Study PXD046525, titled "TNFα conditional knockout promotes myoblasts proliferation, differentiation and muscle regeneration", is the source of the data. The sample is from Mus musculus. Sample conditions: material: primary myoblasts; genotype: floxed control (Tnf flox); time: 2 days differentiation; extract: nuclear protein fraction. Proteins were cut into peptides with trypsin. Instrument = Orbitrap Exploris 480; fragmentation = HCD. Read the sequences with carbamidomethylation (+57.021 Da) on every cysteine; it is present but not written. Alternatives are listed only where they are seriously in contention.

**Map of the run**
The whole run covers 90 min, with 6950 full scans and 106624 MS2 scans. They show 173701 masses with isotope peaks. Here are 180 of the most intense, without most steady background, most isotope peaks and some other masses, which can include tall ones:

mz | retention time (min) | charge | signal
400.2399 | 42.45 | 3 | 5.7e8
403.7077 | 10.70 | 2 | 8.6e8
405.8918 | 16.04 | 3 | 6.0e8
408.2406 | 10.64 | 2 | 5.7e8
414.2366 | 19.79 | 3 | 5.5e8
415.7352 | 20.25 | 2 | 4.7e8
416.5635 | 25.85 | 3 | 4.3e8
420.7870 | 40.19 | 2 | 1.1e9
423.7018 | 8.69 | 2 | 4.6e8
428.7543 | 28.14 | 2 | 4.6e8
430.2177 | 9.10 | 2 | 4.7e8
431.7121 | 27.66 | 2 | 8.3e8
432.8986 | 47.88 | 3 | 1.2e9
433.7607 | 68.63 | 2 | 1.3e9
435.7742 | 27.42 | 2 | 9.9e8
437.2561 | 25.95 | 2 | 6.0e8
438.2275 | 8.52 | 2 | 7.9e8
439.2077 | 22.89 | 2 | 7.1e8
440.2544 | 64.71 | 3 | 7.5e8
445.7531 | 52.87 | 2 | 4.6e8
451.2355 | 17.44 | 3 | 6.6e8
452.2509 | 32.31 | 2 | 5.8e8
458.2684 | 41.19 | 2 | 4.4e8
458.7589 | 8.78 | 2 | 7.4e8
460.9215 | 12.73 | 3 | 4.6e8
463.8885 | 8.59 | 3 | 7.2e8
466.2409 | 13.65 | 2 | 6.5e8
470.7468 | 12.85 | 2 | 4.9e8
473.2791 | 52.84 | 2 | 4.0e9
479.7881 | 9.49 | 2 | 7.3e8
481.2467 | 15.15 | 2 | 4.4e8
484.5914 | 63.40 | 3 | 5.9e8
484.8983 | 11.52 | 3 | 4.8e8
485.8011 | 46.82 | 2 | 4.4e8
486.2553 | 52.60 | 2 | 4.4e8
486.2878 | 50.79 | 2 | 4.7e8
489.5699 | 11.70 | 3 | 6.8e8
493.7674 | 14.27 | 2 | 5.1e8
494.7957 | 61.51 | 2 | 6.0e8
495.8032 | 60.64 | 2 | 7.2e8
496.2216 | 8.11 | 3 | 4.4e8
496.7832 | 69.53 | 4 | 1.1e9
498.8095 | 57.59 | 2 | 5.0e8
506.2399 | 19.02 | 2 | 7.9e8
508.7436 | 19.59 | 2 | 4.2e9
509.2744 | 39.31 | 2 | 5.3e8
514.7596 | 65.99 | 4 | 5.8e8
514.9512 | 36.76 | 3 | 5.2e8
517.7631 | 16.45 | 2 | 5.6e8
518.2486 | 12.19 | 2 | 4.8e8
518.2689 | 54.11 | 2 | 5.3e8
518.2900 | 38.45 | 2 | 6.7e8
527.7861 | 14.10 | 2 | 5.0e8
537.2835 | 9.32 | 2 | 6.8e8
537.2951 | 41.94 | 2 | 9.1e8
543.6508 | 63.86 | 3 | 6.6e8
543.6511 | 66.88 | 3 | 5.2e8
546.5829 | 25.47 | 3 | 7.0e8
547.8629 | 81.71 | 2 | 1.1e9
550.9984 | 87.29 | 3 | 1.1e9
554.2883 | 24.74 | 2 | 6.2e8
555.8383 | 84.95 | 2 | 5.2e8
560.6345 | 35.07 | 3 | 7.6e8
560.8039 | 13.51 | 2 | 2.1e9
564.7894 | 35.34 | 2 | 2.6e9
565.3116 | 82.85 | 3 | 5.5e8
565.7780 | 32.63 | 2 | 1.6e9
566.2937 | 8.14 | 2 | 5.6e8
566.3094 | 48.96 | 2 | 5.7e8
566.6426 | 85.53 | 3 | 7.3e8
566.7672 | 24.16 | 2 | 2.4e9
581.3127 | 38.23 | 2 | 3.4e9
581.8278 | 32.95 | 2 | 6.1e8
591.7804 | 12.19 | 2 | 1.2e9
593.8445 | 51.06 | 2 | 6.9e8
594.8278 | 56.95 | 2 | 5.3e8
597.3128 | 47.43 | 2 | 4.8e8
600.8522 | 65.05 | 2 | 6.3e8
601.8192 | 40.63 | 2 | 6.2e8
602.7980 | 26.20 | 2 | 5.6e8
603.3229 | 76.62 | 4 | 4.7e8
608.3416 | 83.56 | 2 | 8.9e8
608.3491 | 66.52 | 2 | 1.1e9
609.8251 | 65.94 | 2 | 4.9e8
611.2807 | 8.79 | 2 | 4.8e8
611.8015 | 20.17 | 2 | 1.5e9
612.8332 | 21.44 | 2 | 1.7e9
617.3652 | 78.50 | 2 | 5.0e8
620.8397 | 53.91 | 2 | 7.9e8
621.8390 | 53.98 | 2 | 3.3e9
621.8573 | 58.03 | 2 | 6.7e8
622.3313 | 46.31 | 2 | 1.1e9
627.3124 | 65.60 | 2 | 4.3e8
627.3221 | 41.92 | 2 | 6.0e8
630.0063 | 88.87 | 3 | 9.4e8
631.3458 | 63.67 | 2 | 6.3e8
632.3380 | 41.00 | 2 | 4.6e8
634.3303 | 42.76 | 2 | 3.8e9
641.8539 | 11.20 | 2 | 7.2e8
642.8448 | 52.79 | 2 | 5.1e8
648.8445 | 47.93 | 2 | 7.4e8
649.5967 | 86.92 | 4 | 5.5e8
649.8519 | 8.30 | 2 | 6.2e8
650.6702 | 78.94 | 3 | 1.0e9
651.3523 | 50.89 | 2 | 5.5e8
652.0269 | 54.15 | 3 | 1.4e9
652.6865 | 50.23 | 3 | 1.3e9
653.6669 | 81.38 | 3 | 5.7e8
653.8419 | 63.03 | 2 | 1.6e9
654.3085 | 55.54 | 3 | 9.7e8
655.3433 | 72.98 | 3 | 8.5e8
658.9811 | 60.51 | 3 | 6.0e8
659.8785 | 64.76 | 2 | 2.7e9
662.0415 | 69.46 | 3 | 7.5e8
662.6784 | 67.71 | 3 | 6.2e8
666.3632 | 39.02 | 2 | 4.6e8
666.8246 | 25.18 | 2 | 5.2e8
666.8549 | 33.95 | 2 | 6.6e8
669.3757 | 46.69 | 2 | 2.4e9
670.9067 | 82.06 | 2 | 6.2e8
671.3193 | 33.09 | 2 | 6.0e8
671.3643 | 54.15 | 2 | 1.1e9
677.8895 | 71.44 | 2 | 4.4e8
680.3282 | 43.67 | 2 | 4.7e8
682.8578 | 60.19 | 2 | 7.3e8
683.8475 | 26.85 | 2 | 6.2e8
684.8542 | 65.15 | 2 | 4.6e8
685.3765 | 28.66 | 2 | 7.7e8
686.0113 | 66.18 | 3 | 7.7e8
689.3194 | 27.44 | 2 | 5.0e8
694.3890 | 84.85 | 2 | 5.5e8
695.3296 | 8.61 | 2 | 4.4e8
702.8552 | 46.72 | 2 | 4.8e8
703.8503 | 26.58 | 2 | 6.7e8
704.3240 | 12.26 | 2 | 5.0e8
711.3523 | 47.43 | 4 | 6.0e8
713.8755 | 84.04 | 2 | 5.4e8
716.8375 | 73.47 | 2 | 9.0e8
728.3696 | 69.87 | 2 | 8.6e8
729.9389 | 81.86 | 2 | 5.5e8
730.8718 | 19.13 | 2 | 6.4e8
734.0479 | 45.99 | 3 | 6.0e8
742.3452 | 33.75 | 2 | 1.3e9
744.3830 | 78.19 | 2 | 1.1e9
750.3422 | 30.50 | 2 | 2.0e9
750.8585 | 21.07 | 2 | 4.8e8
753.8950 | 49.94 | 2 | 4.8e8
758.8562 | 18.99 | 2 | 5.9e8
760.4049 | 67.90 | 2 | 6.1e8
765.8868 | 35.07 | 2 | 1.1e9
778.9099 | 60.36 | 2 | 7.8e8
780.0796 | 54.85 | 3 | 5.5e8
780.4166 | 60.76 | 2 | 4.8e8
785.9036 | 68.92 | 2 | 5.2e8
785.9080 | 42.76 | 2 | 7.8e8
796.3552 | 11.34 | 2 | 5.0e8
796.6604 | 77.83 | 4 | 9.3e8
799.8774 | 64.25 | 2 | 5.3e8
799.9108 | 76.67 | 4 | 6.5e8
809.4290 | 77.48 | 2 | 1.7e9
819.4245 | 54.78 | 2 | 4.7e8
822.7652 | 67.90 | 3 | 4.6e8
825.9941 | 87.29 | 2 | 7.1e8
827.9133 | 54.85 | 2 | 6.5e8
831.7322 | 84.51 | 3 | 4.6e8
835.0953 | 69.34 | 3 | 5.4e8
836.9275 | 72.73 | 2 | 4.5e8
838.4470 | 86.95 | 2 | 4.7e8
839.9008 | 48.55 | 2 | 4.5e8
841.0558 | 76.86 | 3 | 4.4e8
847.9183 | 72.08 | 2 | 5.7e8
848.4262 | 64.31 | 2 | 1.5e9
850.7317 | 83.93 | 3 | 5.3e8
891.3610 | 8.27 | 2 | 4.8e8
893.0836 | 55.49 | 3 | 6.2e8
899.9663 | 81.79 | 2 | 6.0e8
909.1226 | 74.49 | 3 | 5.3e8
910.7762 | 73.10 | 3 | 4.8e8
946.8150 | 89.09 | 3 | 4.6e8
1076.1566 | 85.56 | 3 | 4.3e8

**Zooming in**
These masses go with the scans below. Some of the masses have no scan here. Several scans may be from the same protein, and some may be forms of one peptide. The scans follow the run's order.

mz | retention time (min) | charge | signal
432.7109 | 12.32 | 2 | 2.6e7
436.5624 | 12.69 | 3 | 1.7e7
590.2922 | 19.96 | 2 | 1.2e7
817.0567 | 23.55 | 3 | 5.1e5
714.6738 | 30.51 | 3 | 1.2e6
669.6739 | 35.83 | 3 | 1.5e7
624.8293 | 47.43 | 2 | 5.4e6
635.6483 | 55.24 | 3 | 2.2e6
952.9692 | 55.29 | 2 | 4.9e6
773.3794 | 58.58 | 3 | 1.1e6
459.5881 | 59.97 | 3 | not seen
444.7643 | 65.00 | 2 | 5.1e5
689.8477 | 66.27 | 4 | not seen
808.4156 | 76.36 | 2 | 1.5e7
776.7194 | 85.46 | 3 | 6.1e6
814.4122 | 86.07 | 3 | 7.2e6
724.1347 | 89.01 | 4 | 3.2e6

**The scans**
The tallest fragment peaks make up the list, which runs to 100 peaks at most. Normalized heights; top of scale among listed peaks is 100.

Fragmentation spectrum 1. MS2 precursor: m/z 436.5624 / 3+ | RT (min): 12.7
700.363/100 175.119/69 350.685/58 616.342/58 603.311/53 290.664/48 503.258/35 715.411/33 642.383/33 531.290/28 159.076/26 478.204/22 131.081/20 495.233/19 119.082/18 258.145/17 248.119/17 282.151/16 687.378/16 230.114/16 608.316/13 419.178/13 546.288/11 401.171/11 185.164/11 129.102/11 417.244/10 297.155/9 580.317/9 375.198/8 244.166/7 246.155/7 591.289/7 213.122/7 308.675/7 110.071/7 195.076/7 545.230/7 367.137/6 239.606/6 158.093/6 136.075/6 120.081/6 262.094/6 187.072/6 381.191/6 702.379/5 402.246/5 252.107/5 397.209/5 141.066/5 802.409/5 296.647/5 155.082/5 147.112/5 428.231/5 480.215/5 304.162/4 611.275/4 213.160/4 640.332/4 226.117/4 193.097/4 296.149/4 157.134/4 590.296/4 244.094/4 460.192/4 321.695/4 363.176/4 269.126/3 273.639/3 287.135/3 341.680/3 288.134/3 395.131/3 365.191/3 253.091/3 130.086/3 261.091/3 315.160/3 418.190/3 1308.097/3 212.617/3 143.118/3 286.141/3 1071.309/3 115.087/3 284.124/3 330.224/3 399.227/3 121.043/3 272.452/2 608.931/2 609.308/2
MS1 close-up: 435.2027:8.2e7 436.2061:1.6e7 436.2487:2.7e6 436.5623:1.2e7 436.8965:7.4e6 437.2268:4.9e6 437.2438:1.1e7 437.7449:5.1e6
Match: KDHNIPGELER
Estimated confidence: confident, 99%
Peak assignments: 110.071 is H immonium, 158.093 is y1-NH3, 175.119 is y1, 226.117 is b2-H2O, 239.606 is b4-NH3^2, 248.119 is b4^2, 284.124 is internal PGE, 287.135 is y2-NH3, 296.149 is b5-NH3^2, 304.162 is y2, 341.680 is y6-H2O^2, 350.685 is y6^2, 363.176 is b3-H2O, 365.191 is internal HNI, 367.137 is internal DHN, 381.191 is b3, 397.209 is internal IPGE, 417.244 is y3, 478.204 is b4-NH3, 495.233 is b4, 546.288 is y4, 580.317 is a5, 590.296 is y10^2, 591.289 is b5-NH3, 603.311 is y5, 608.316 is b5, 700.363 is y6

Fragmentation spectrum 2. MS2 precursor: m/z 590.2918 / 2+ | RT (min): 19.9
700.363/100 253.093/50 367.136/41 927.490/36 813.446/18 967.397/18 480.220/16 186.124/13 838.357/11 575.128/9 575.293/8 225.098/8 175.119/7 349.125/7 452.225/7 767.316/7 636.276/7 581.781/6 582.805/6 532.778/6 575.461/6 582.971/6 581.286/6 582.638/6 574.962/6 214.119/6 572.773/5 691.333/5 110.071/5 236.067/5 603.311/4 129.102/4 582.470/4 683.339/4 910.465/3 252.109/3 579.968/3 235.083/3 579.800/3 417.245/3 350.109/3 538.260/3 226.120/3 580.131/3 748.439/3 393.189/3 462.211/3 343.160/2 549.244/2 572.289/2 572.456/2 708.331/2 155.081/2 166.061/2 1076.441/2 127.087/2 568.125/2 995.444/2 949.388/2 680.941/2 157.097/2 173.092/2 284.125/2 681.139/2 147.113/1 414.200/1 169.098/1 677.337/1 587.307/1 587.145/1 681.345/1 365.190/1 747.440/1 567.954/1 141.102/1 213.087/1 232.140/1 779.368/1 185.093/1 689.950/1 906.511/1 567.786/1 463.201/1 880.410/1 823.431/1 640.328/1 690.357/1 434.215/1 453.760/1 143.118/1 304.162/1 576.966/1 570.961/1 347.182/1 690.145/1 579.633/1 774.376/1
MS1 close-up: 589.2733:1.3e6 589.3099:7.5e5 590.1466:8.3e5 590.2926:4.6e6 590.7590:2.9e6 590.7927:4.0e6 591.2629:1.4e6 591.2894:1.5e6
Compared with scan 1, this peptide measures about 128.10 Da lighter. Recurring here: that scan's y1, y2, y3, y5 and y6. Moved by the same mass: that scan's b3 to 253.093 (b2 here), b4 to 367.136 (b3 here), b5 to 480.220 (b4 here).
Match: DHNIPGELER
Estimated confidence: confident, 99%
Peak assignments: 110.071 is H immonium, 127.087 is internal PG-CO, 155.081 is internal PG, 175.119 is y1, 225.098 is a2, 235.083 is b2-H2O, 252.109 is internal HN, 253.093 is b2, 284.125 is internal PGE, 304.162 is y2, 349.125 is b3-H2O, 350.109 is b3-NH3, 365.190 is internal HNI, 367.136 is b3, 417.245 is y3, 452.225 is a4, 462.211 is b4-H2O, 480.220 is b4, 532.778 is y9^2, 581.286 is parent-H2O^2, 581.781 is parent-NH3^2, 603.311 is y5, 683.339 is y6-NH3, 700.363 is y6, 813.446 is y7, 910.465 is y8-NH3, 927.490 is y8
Likely interfering peptide: NVEAMSGMEGR, charge 2, m/z 590.76; its peaks: 214.119 is b2, 232.140 is y2, 343.160 is b3, 414.200 is b4, 549.244 is y5, 636.276 is y6, 767.316 is y7, 838.357 is y8, 967.397 is y9

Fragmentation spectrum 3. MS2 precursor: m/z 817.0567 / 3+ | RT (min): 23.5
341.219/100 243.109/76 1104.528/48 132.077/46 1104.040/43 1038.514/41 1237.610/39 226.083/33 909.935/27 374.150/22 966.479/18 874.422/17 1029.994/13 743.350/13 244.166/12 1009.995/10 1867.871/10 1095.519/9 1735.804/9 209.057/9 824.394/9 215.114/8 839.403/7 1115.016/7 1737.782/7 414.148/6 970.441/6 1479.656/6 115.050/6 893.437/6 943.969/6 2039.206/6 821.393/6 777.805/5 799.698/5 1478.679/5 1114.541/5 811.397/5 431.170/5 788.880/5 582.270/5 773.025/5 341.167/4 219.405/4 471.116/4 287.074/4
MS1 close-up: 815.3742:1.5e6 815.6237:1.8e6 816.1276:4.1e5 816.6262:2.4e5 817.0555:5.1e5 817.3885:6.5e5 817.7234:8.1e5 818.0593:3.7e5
Match: NQMGSLATANSHPTNNENVQPPK
Estimated confidence: fairly confident, 90%
Peak assignments: 215.114 is a2, 226.083 is b2-NH3, 243.109 is b2, 244.166 is y2, 341.219 is y3, 374.150 is b3, 414.148 is b4-NH3, 431.170 is b4, 874.422 is b9, 909.935 is y17^2, 966.479 is y18^2, 970.441 is b10-H2O, 1009.995 is y19^2, 1029.994 is y20-NH3^2, 1038.514 is y20^2, 1095.519 is y21-NH3^2, 1104.040 is y21^2, 1237.610 is y11

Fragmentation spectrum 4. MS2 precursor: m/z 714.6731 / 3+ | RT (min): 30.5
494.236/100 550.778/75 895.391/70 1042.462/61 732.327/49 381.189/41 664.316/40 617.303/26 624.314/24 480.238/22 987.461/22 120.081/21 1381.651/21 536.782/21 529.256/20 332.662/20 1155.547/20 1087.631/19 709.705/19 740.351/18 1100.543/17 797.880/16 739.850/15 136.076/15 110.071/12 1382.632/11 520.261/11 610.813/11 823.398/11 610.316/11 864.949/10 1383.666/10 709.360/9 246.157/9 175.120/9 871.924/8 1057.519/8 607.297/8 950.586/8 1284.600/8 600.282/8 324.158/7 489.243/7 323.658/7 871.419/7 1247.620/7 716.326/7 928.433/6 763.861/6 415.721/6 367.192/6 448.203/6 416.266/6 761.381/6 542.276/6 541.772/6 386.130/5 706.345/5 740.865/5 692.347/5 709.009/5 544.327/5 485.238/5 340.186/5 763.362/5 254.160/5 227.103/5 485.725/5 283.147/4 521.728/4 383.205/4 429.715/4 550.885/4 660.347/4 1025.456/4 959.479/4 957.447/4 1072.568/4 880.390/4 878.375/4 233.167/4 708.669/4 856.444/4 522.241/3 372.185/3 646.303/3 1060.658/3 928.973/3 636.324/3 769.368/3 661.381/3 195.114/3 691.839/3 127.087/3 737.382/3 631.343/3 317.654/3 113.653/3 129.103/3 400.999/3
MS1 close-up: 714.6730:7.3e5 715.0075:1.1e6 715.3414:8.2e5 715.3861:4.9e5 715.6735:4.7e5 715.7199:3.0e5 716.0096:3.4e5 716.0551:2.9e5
Match: RPEHSGPPELFYDQNEAR
Estimated confidence: confident, 99%
Peak assignments: 110.071 is H immonium, 120.081 is F immonium, 136.076 is Y immonium, 175.120 is y1, 195.114 is internal PP, 227.103 is internal PE, 246.157 is y2, 254.160 is b2, 323.658 is b6-H2O^2, 324.158 is internal PPE, 332.662 is b6^2, 340.186 is internal PEL, 372.185 is b7-H2O^2, 381.189 is b7^2, 383.205 is b3, 429.715 is b8^2, 448.203 is y7^2, 485.725 is b9-NH3^2, 489.243 is y4, 494.236 is b9^2, 520.261 is b4, 521.728 is y8^2, 541.772 is b10-H2O^2, 542.276 is b10-H2O^2 isotope, 550.778 is b10^2, 600.282 is y5-NH3, 607.297 is b5, 617.303 is y5, 624.314 is b11^2, 636.324 is a6, 646.303 is b6-H2O, 664.316 is b6, 708.669 is parent-H2O^3, 709.009 is parent-H2O^3 isotope, 732.327 is y6, 739.850 is y12^2, 740.351 is y12^2 isotope, 763.362 is b13^2, 763.861 is b13^2 isotope, 878.375 is y7-NH3, 895.391 is y7, 987.461 is b9, 1042.462 is y8, 1100.543 is b10, 1155.547 is y9, 1247.620 is b11, 1284.600 is y10, 1381.651 is y11

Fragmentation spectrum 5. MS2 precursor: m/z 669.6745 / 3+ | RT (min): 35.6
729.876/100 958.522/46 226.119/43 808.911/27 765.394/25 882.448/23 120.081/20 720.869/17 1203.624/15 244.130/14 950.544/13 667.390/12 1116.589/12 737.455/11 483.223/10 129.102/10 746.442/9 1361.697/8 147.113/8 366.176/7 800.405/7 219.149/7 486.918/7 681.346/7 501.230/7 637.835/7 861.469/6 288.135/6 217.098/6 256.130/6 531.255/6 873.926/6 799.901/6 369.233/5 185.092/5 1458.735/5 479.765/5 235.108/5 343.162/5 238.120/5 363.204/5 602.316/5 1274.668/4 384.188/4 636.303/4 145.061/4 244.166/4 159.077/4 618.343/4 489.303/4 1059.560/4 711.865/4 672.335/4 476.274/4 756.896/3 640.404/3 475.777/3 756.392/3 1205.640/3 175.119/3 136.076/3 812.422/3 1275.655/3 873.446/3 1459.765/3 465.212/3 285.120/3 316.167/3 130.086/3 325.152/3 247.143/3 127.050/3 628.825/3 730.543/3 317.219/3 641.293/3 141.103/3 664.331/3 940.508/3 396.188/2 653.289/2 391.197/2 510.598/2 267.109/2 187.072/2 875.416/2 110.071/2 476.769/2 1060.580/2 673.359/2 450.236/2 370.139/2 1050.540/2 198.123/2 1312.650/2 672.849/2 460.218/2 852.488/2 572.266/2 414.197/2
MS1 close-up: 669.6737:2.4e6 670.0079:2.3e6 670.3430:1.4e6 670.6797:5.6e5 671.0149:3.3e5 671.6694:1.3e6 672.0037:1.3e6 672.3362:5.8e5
Match: unknown

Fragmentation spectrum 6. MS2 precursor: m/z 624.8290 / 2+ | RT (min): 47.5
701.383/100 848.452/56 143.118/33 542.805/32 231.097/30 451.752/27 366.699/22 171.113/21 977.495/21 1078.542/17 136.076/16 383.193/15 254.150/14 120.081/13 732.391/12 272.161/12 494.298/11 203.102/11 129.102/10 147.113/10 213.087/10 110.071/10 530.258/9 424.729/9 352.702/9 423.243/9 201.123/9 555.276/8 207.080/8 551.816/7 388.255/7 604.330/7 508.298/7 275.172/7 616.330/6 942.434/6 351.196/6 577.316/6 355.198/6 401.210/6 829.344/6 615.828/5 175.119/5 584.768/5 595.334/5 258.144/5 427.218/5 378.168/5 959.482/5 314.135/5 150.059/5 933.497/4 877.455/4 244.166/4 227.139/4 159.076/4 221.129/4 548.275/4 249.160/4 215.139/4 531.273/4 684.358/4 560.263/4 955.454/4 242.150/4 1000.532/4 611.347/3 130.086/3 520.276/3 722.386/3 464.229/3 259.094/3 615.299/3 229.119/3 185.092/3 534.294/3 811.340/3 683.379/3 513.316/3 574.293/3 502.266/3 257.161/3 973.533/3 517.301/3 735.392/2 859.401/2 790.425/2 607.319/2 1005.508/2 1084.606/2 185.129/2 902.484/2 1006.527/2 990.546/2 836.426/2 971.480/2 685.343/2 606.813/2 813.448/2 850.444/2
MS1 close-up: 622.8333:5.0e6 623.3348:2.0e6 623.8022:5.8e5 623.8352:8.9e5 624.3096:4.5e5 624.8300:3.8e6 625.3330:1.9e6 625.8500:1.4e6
Match: GLTEFPSELQK
Estimated confidence: confident, 99%
Peak assignments: 120.081 is F immonium, 129.102 is y1-H2O, 130.086 is y1-NH3, 143.118 is a2, 147.113 is y1, 171.113 is b2, 185.092 is internal PS, 203.102 is internal TE-CO, 213.087 is internal TE-H2O, 215.139 is internal LT, 231.097 is internal TE, 242.150 is internal LQ, 244.166 is a3, 254.150 is b3-H2O, 257.161 is y2-H2O, 258.144 is y2-NH3, 272.161 is b3, 275.172 is y2, 314.135 is internal PSE, 351.196 is y6^2, 378.168 is internal TEF, 383.193 is b4-H2O, 388.255 is y3, 424.729 is y7^2, 427.218 is internal PSEL, 517.301 is y4, 520.276 is a5, 530.258 is b5-H2O, 548.275 is b5, 555.276 is internal PSELQ, 604.330 is y5, 615.828 is parent-H2O^2, 616.330 is parent-H2O^2 isotope, 683.379 is y6-H2O, 684.358 is y6-NH3, 701.383 is y6, 848.452 is y7, 959.482 is y8-H2O, 977.495 is y8, 1078.542 is y9

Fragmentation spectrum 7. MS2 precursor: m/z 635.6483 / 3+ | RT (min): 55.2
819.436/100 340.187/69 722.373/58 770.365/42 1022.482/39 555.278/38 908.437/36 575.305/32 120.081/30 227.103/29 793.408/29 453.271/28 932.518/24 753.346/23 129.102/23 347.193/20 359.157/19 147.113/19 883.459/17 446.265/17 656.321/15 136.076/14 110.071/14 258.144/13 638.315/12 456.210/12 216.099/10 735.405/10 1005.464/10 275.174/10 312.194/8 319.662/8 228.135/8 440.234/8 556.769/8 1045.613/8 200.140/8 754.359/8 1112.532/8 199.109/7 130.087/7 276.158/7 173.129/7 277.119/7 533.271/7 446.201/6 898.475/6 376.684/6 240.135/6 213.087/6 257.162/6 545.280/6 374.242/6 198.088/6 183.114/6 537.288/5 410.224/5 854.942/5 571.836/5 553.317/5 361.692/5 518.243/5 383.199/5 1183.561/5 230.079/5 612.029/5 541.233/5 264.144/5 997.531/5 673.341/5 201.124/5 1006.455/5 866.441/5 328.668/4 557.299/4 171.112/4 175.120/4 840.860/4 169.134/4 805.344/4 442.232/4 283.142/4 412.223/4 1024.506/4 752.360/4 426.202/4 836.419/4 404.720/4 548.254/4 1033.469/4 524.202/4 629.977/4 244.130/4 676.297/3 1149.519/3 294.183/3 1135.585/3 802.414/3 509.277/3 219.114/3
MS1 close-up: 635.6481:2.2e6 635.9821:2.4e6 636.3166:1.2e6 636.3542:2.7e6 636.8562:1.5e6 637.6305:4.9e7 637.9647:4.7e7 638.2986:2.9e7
Match: KDDPVTNLNN[+0.9840]AFEVAEK
Estimated confidence: confident, 98%
Peak assignments: 120.081 is F immonium, 129.102 is y1-H2O, 130.087 is y1-NH3, 147.113 is y1, 171.112 is internal VA, 173.129 is internal VT-CO, 183.114 is internal VT-H2O, 198.088 is internal TN-H2O, 200.140 is internal NL-CO, 201.124 is internal VT, 213.087 is internal DP, 216.099 is internal TN, 219.114 is internal AF, 227.103 is b2-NH3, 228.135 is internal NL, 230.079 is internal NN[+0.9840], 244.130 is b2, 258.144 is y2-H2O, 276.158 is y2, 277.119 is internal FE, 319.662 is b6-H2O^2, 328.668 is b6^2, 347.193 is y3, 359.157 is b3, 361.692 is y6^2, 376.684 is b7-H2O^2, 412.223 is internal PVTN, 442.232 is b8^2, 446.265 is y4, 456.210 is b4, 548.254 is b10-NH3^2, 555.278 is b5, 556.769 is b10^2, 557.299 is y5-H2O, 575.305 is y5, 629.977 is parent-NH3^3, 638.315 is b6-H2O, 656.321 is b6, 722.373 is y6, 752.360 is b7-H2O, 753.346 is b7-NH3, 770.365 is b7, 793.408 is y7, 866.441 is b8-NH3, 883.459 is b8, 908.437 is y8, 1005.464 is y9-NH3, 1022.482 is y9, 1112.532 is b10, 1183.561 is b11

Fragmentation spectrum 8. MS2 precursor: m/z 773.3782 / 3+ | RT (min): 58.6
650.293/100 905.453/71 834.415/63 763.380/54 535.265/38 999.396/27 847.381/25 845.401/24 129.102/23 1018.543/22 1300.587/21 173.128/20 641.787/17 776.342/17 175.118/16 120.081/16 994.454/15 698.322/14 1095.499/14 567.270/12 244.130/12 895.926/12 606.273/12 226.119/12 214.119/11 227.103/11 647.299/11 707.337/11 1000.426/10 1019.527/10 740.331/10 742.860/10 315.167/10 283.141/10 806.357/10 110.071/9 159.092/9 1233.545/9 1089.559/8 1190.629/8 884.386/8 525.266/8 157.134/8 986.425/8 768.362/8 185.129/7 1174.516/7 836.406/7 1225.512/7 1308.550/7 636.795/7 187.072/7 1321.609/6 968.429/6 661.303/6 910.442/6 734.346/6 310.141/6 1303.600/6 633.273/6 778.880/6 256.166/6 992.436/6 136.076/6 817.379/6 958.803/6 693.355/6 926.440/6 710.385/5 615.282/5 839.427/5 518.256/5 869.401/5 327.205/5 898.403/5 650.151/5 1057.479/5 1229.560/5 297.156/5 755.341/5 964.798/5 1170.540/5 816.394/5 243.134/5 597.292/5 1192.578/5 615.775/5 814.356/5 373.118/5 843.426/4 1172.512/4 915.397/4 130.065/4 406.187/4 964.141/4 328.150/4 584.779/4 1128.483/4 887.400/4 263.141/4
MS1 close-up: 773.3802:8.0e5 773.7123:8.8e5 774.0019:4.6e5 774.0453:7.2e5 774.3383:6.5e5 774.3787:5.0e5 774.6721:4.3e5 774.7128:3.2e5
Match: DKAPGQLECETAIAALN[+0.9840]SCLR
Estimated confidence: confident, 98%
Peak assignments: 157.134 is internal AI-CO, 175.118 is y1, 185.129 is internal AI, 226.119 is b2-H2O, 227.103 is b2-NH3, 243.134 is internal LE, 244.130 is b2, 256.166 is internal AIA, 283.141 is internal PGQ, 297.156 is b3-H2O, 315.167 is b3, 327.205 is internal AIAA, 525.266 is internal PGQLE, 535.265 is y4, 597.292 is b6, 606.273 is b11-H2O^2, 615.282 is b11^2, 633.273 is y5-NH3, 641.787 is b12-H2O^2, 650.293 is y5, 693.355 is b7-NH3, 698.322 is b13-H2O^2, 707.337 is b13^2, 710.385 is b7, 734.346 is b14-NH3^2, 742.860 is b14^2, 763.380 is y6, 816.394 is y7-H2O, 817.379 is y7-NH3, 834.415 is y7, 839.427 is b8, 905.453 is y8, 1018.543 is y9, 1089.559 is y10, 1128.483 is b10, 1190.629 is y11, 1229.560 is b11, 1300.587 is b12

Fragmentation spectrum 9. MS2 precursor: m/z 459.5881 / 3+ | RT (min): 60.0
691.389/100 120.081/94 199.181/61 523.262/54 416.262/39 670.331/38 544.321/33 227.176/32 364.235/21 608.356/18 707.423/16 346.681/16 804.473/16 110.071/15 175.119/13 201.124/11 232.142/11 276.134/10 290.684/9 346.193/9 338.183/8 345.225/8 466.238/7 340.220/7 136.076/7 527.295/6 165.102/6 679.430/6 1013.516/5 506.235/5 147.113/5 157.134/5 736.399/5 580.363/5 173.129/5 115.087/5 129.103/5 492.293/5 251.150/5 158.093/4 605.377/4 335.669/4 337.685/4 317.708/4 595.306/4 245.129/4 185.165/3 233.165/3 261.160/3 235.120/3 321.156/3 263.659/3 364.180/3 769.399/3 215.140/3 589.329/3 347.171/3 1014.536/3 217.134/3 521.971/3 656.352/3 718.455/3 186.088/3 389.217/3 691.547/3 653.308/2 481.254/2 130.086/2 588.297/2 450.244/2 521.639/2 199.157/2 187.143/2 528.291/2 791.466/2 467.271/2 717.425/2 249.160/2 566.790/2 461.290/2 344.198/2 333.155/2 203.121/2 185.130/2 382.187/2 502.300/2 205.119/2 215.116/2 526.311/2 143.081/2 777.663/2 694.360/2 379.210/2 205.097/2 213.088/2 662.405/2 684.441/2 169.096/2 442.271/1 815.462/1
Match: LLHPFVFGQYR
Estimated confidence: confident, 99%
Peak assignments: 110.071 is H immonium, 120.081 is F immonium, 136.076 is Y immonium, 158.093 is y1-NH3, 175.119 is y1, 186.088 is internal GQ, 199.181 is a2, 205.097 is internal FG, 217.134 is internal PF-CO, 227.176 is b2, 235.120 is internal HP, 245.129 is internal PF, 251.150 is internal LH, 321.156 is y2-NH3, 333.155 is internal FGQ, 335.669 is y5^2, 338.183 is y2, 344.198 is internal PFV, 364.235 is b3, 382.187 is internal HPF, 461.290 is b4, 466.238 is y3, 481.254 is internal HPFV, 506.235 is y4-NH3, 523.262 is y4, 580.363 is a5, 608.356 is b5, 653.308 is y5-NH3, 670.331 is y5, 679.430 is a6, 707.423 is b6, 769.399 is y6, 1013.516 is y8

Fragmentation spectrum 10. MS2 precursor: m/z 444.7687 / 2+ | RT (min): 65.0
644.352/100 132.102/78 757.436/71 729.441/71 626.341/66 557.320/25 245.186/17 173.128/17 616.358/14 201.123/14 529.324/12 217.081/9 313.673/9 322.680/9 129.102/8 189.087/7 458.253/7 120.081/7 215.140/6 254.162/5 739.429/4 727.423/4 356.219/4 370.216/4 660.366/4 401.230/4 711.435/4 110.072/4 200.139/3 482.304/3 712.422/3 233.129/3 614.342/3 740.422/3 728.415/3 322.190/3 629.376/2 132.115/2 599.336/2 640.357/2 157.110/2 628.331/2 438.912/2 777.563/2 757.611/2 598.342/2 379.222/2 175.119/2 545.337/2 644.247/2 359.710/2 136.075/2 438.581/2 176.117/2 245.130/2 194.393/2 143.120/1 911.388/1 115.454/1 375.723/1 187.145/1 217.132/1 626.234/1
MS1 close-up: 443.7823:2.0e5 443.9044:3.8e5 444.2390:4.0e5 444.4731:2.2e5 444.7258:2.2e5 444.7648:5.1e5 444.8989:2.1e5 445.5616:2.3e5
Match: RPFGVSLL
Estimated confidence: confident, 99%
Peak assignments: 120.081 is F immonium, 132.102 is y1, 173.128 is internal SL-CO, 201.123 is internal SL, 217.132 is internal PF-CO, 245.130 is internal PF, 245.186 is y2, 254.162 is b2, 313.673 is b6-H2O^2, 322.680 is b6^2, 370.216 is b7-H2O^2, 379.222 is b7^2, 401.230 is b3, 458.253 is b4, 529.324 is a5, 557.320 is b5, 616.358 is a6, 626.341 is b6-H2O, 644.352 is b6, 729.441 is a7, 739.429 is b7-H2O, 757.436 is b7

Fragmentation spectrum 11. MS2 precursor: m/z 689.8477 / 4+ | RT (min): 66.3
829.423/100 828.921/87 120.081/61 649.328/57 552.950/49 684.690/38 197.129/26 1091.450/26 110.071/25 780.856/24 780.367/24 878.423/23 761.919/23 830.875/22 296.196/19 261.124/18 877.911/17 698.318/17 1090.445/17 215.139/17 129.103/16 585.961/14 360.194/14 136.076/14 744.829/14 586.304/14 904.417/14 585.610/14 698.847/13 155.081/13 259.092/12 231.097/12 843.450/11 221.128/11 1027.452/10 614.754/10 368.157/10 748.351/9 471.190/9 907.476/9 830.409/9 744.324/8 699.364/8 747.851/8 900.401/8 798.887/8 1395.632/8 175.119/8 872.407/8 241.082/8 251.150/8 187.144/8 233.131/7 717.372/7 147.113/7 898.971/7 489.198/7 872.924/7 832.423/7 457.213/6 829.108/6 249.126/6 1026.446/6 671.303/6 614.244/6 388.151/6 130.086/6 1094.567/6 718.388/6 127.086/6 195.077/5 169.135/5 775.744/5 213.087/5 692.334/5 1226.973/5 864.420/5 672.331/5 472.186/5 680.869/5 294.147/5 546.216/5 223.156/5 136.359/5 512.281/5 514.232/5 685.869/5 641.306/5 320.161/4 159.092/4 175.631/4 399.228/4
Match: unassigned

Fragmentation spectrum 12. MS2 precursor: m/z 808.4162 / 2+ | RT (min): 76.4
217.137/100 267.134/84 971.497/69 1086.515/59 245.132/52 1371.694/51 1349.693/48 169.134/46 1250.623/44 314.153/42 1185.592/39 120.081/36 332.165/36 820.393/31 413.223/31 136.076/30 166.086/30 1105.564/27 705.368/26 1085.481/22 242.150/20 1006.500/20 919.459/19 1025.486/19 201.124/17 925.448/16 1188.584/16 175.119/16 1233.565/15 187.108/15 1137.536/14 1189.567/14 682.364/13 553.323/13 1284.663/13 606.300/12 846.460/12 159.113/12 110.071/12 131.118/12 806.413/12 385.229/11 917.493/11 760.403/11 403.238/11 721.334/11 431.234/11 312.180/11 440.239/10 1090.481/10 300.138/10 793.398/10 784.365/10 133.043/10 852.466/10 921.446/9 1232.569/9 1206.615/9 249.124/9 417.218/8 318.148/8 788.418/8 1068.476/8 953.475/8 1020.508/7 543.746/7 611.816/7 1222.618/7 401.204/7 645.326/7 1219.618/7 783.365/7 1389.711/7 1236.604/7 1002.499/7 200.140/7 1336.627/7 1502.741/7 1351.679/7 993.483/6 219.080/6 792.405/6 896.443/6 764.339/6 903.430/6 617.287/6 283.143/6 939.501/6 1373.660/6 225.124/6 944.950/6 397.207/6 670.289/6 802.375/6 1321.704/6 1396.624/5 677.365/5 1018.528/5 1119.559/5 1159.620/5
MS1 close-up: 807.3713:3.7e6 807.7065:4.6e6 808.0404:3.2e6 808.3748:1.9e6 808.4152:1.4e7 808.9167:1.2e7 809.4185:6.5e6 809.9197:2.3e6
Match: IMSVVDPNHSGLVTF
Estimated confidence: confident, 99%
Peak assignments: 110.071 is H immonium, 120.081 is F immonium, 159.113 is internal SV-CO, 166.086 is y1, 187.108 is internal SV, 201.124 is internal VT, 217.137 is a2, 219.080 is internal MS, 245.132 is b2, 249.124 is y2-H2O, 267.134 is y2, 300.138 is internal MSV-H2O, 314.153 is b3-H2O, 318.148 is internal MSV, 332.165 is b3, 401.204 is internal SVVD, 403.238 is a4, 413.223 is b4-H2O, 417.218 is internal MSVV, 431.234 is b4, 606.300 is internal PNHSGL, 645.326 is b6, 760.403 is y7, 971.497 is y9, 993.483 is b9, 1086.515 is y10, 1137.536 is b11, 1185.592 is y11, 1250.623 is b12, 1284.663 is y12, 1321.704 is a13, 1349.693 is b13, 1371.694 is y13, 1502.741 is y14

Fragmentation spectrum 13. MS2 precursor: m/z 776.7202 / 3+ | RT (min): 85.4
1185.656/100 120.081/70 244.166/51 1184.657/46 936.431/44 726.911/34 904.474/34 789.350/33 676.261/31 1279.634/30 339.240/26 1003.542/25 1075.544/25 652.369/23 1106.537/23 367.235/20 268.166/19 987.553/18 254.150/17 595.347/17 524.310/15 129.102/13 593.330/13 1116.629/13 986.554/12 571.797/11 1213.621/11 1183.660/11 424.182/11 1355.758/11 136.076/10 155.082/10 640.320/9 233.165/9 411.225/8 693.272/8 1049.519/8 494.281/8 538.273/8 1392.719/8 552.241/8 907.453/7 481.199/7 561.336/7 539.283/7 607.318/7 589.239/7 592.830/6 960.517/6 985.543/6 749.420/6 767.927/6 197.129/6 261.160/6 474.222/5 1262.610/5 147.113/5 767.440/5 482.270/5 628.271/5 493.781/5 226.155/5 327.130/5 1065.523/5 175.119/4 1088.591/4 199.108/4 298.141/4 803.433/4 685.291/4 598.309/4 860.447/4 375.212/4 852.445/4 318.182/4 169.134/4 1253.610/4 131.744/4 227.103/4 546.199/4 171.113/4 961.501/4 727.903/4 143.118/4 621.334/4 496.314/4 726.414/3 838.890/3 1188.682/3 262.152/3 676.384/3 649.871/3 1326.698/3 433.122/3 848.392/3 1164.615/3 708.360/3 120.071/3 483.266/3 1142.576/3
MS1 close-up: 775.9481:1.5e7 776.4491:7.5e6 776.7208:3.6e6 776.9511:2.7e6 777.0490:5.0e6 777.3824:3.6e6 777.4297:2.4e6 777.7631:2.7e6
Match: IPEALAGPPNDFGLFLSDDDPK
Estimated confidence: confident, 98%
Peak assignments: 120.081 is F immonium, 129.102 is y1-H2O, 147.113 is y1, 226.155 is y2-H2O, 244.166 is y2, 298.141 is internal PEA, 318.182 is internal FGL, 327.130 is internal PND, 411.225 is b4, 424.182 is internal PPND, 433.122 is internal SDDD, 474.222 is y4, 496.314 is a5, 524.310 is b5, 539.283 is internal PEALAG, 595.347 is b6, 628.271 is internal PPNDFG, 652.369 is b7, 749.420 is b8, 838.890 is y15^2, 936.431 is y8, 960.517 is b10, 1049.519 is y9, 1075.544 is b11, 1106.537 is y10, 1253.610 is y11, 1262.610 is b13-NH3, 1279.634 is b13, 1392.719 is b14
Likely interfering peptide: GPLLDDGALLQAVSAGAASPEFTK, charge 3, m/z 776.74; its peaks: 155.082 is b2, 268.166 is b3, 708.360 is y6, 852.445 is b9, 907.453 is y9, 1065.523 is y11

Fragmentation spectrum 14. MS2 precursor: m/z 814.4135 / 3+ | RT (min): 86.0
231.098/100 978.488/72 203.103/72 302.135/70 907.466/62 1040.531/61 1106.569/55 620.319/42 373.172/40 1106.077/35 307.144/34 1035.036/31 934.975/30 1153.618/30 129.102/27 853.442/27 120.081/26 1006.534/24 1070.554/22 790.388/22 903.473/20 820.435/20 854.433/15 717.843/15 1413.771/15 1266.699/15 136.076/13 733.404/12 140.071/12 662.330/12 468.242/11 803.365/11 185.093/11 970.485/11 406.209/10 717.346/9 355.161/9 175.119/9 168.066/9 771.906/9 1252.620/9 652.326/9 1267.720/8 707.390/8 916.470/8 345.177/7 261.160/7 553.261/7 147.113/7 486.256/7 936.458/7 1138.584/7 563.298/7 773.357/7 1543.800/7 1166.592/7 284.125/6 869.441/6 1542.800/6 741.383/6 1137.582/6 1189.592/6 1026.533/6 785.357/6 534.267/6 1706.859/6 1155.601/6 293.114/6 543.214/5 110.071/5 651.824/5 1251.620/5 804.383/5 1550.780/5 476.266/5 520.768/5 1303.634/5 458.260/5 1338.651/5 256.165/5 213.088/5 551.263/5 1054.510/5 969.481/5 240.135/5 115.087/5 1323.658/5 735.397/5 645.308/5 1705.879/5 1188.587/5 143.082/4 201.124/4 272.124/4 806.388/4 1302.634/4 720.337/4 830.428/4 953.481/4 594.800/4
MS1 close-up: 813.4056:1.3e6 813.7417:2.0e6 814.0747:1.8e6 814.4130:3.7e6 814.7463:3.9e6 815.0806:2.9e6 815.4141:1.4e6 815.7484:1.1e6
Match: TEAALSYYEFLIHIQQQVCK
Estimated confidence: confident, 99%
Peak assignments: 110.071 is H immonium, 115.087 is internal AA-CO, 120.081 is F immonium, 129.102 is y1-H2O, 136.076 is Y immonium, 143.082 is internal AA, 147.113 is y1, 201.124 is internal LS, 203.103 is a2, 213.088 is b2-H2O, 231.098 is b2, 256.165 is internal AAL, 261.160 is internal FL, 272.124 is internal EAA, 284.125 is b3-H2O, 293.114 is internal YE, 302.135 is b3, 307.144 is y2, 345.177 is a4, 355.161 is b4-H2O, 373.172 is b4, 406.209 is y3, 458.260 is a5, 468.242 is b5-H2O, 486.256 is b5, 520.768 is y8^2, 534.267 is y4, 645.308 is y5-NH3, 662.330 is y5, 707.390 is y11^2, 771.906 is y12^2, 773.357 is y6-NH3, 790.388 is y6, 853.442 is y13^2, 903.473 is y7, 934.975 is y14^2, 969.481 is y15-H2O^2, 978.488 is y15^2, 1035.036 is y16^2, 1040.531 is y8, 1070.554 is y17^2, 1106.077 is y18^2, 1106.569 is y18^2 isotope, 1153.618 is y9, 1266.699 is y10, 1413.771 is y11, 1542.800 is y12, 1543.800 is y12 isotope, 1705.879 is y13

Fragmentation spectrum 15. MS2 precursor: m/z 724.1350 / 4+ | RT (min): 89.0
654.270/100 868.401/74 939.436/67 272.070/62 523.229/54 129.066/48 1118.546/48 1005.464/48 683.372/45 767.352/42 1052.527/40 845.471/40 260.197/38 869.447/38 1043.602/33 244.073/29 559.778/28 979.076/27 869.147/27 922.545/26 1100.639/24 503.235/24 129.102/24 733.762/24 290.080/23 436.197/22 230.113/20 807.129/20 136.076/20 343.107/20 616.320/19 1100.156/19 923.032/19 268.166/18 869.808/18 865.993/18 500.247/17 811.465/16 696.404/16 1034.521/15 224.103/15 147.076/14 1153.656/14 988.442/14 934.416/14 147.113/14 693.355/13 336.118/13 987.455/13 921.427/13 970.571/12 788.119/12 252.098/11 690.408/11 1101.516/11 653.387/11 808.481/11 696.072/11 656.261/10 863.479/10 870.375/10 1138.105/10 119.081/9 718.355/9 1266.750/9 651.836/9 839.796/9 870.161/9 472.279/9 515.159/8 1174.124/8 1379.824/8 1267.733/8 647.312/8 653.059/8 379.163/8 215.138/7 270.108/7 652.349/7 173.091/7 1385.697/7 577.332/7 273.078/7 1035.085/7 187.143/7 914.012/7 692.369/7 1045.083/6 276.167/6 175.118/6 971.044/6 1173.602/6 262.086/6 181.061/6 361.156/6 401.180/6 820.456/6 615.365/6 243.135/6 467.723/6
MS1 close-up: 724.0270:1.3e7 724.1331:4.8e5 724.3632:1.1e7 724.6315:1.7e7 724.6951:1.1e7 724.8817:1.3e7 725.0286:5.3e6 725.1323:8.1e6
Match: ECANGYLELLDHVLLTLQKPNPDLK
Estimated confidence: confident, 99%
Peak assignments: 129.102 is y1-H2O, 136.076 is Y immonium, 147.113 is y1, 260.197 is y2, 262.086 is a2, 272.070 is b2-H2O, 290.080 is b2, 343.107 is b3-H2O, 472.279 is y4, 515.159 is b5-NH3, 577.332 is y10^2, 615.365 is y16^3, 653.059 is y17^3, 653.387 is y17^3 isotope, 683.372 is y6, 690.408 is y12^2, 696.072 is y18^3, 696.404 is y18^3 isotope, 733.762 is y19^3, 788.119 is y20^3, 807.129 is y21^3, 808.481 is y14^2, 811.465 is y7, 865.993 is y15^2, 914.012 is y16-NH3^2, 922.545 is y16^2, 970.571 is y17-NH3^2, 979.076 is y17^2, 1035.085 is y18-NH3^2, 1043.602 is y18^2, 1100.156 is y19^2, 1153.656 is y10, 1266.750 is y11, 1379.824 is y12
Likely interfering peptide: TQGNVFATDAILATLMSCTR, charge 3, m/z 724.03; its peaks: 175.118 is y1, 230.113 is b2, 276.167 is y2, 401.180 is b4, 436.197 is y3, 500.247 is b5, 523.229 is y4, 647.312 is b6, 654.270 is y5, 718.355 is b7, 767.352 is y6, 868.401 is y7, 939.436 is y8, 1005.464 is b10, 1052.527 is y9, 1118.546 is b11

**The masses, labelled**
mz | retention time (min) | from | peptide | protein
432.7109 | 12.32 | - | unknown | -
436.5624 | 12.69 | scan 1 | KDHNIPGELER | Myh10
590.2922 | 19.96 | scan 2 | DHNIPGELER | Myh10
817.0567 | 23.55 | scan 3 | NQMGSLATANSHPTNNENVQPPK | Sec24b
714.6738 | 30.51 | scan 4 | RPEHSGPPELFYDQNEAR | Bud23
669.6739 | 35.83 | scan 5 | unknown | -
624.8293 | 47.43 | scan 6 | GLTEFPSELQK | Lrrc57
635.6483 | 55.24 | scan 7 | KDDPVTNLNN[+0.9840]AFEVAEK | Actn4
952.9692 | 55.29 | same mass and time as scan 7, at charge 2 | KDDPVTNLNN[+0.9840]AFEVAEK | Actn4
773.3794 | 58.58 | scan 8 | DKAPGQLECETAIAALN[+0.9840]SCLR | Tln1
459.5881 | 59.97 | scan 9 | LLHPFVFGQYR | Dennd10
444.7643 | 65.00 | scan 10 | RPFGVSLL | Psma2 (or a close relative)
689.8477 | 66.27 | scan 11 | unknown | -
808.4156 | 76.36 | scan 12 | IMSVVDPNHSGLVTF | Actn4
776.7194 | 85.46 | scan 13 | IPEALAGPPNDFGLFLSDDDPK | Tln1
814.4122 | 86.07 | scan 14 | TEAALSYYEFLIHIQQQVCK | Sec24b
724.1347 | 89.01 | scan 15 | ECANGYLELLDHVLLTLQKPNPDLK | Tln1

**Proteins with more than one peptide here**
- Scans 1 and 2: 2 peptides of Myosin-10 (Myh10, Q61879). These scans cover residues 206-216 of its 1976 residues.
- Scans 3 and 14: 2 peptides of SEC24 homolog B, COPII coat complex component (Sec24b, Q80ZX0). These scans cover residues 276-298 and 1232-1251 of its 1251 residues.
- Scans 7 and 12: 2 peptides of Alpha-actinin-4 (Actn4, P57780). These scans cover residues 218-234 and 815-829 of its 912 residues.
- Scans 8, 13 and 15: 3 peptides of Talin-1 (Tln1, P26039). These scans cover residues 36-57, 1653-1673 and 2242-2266 of its 2541 residues.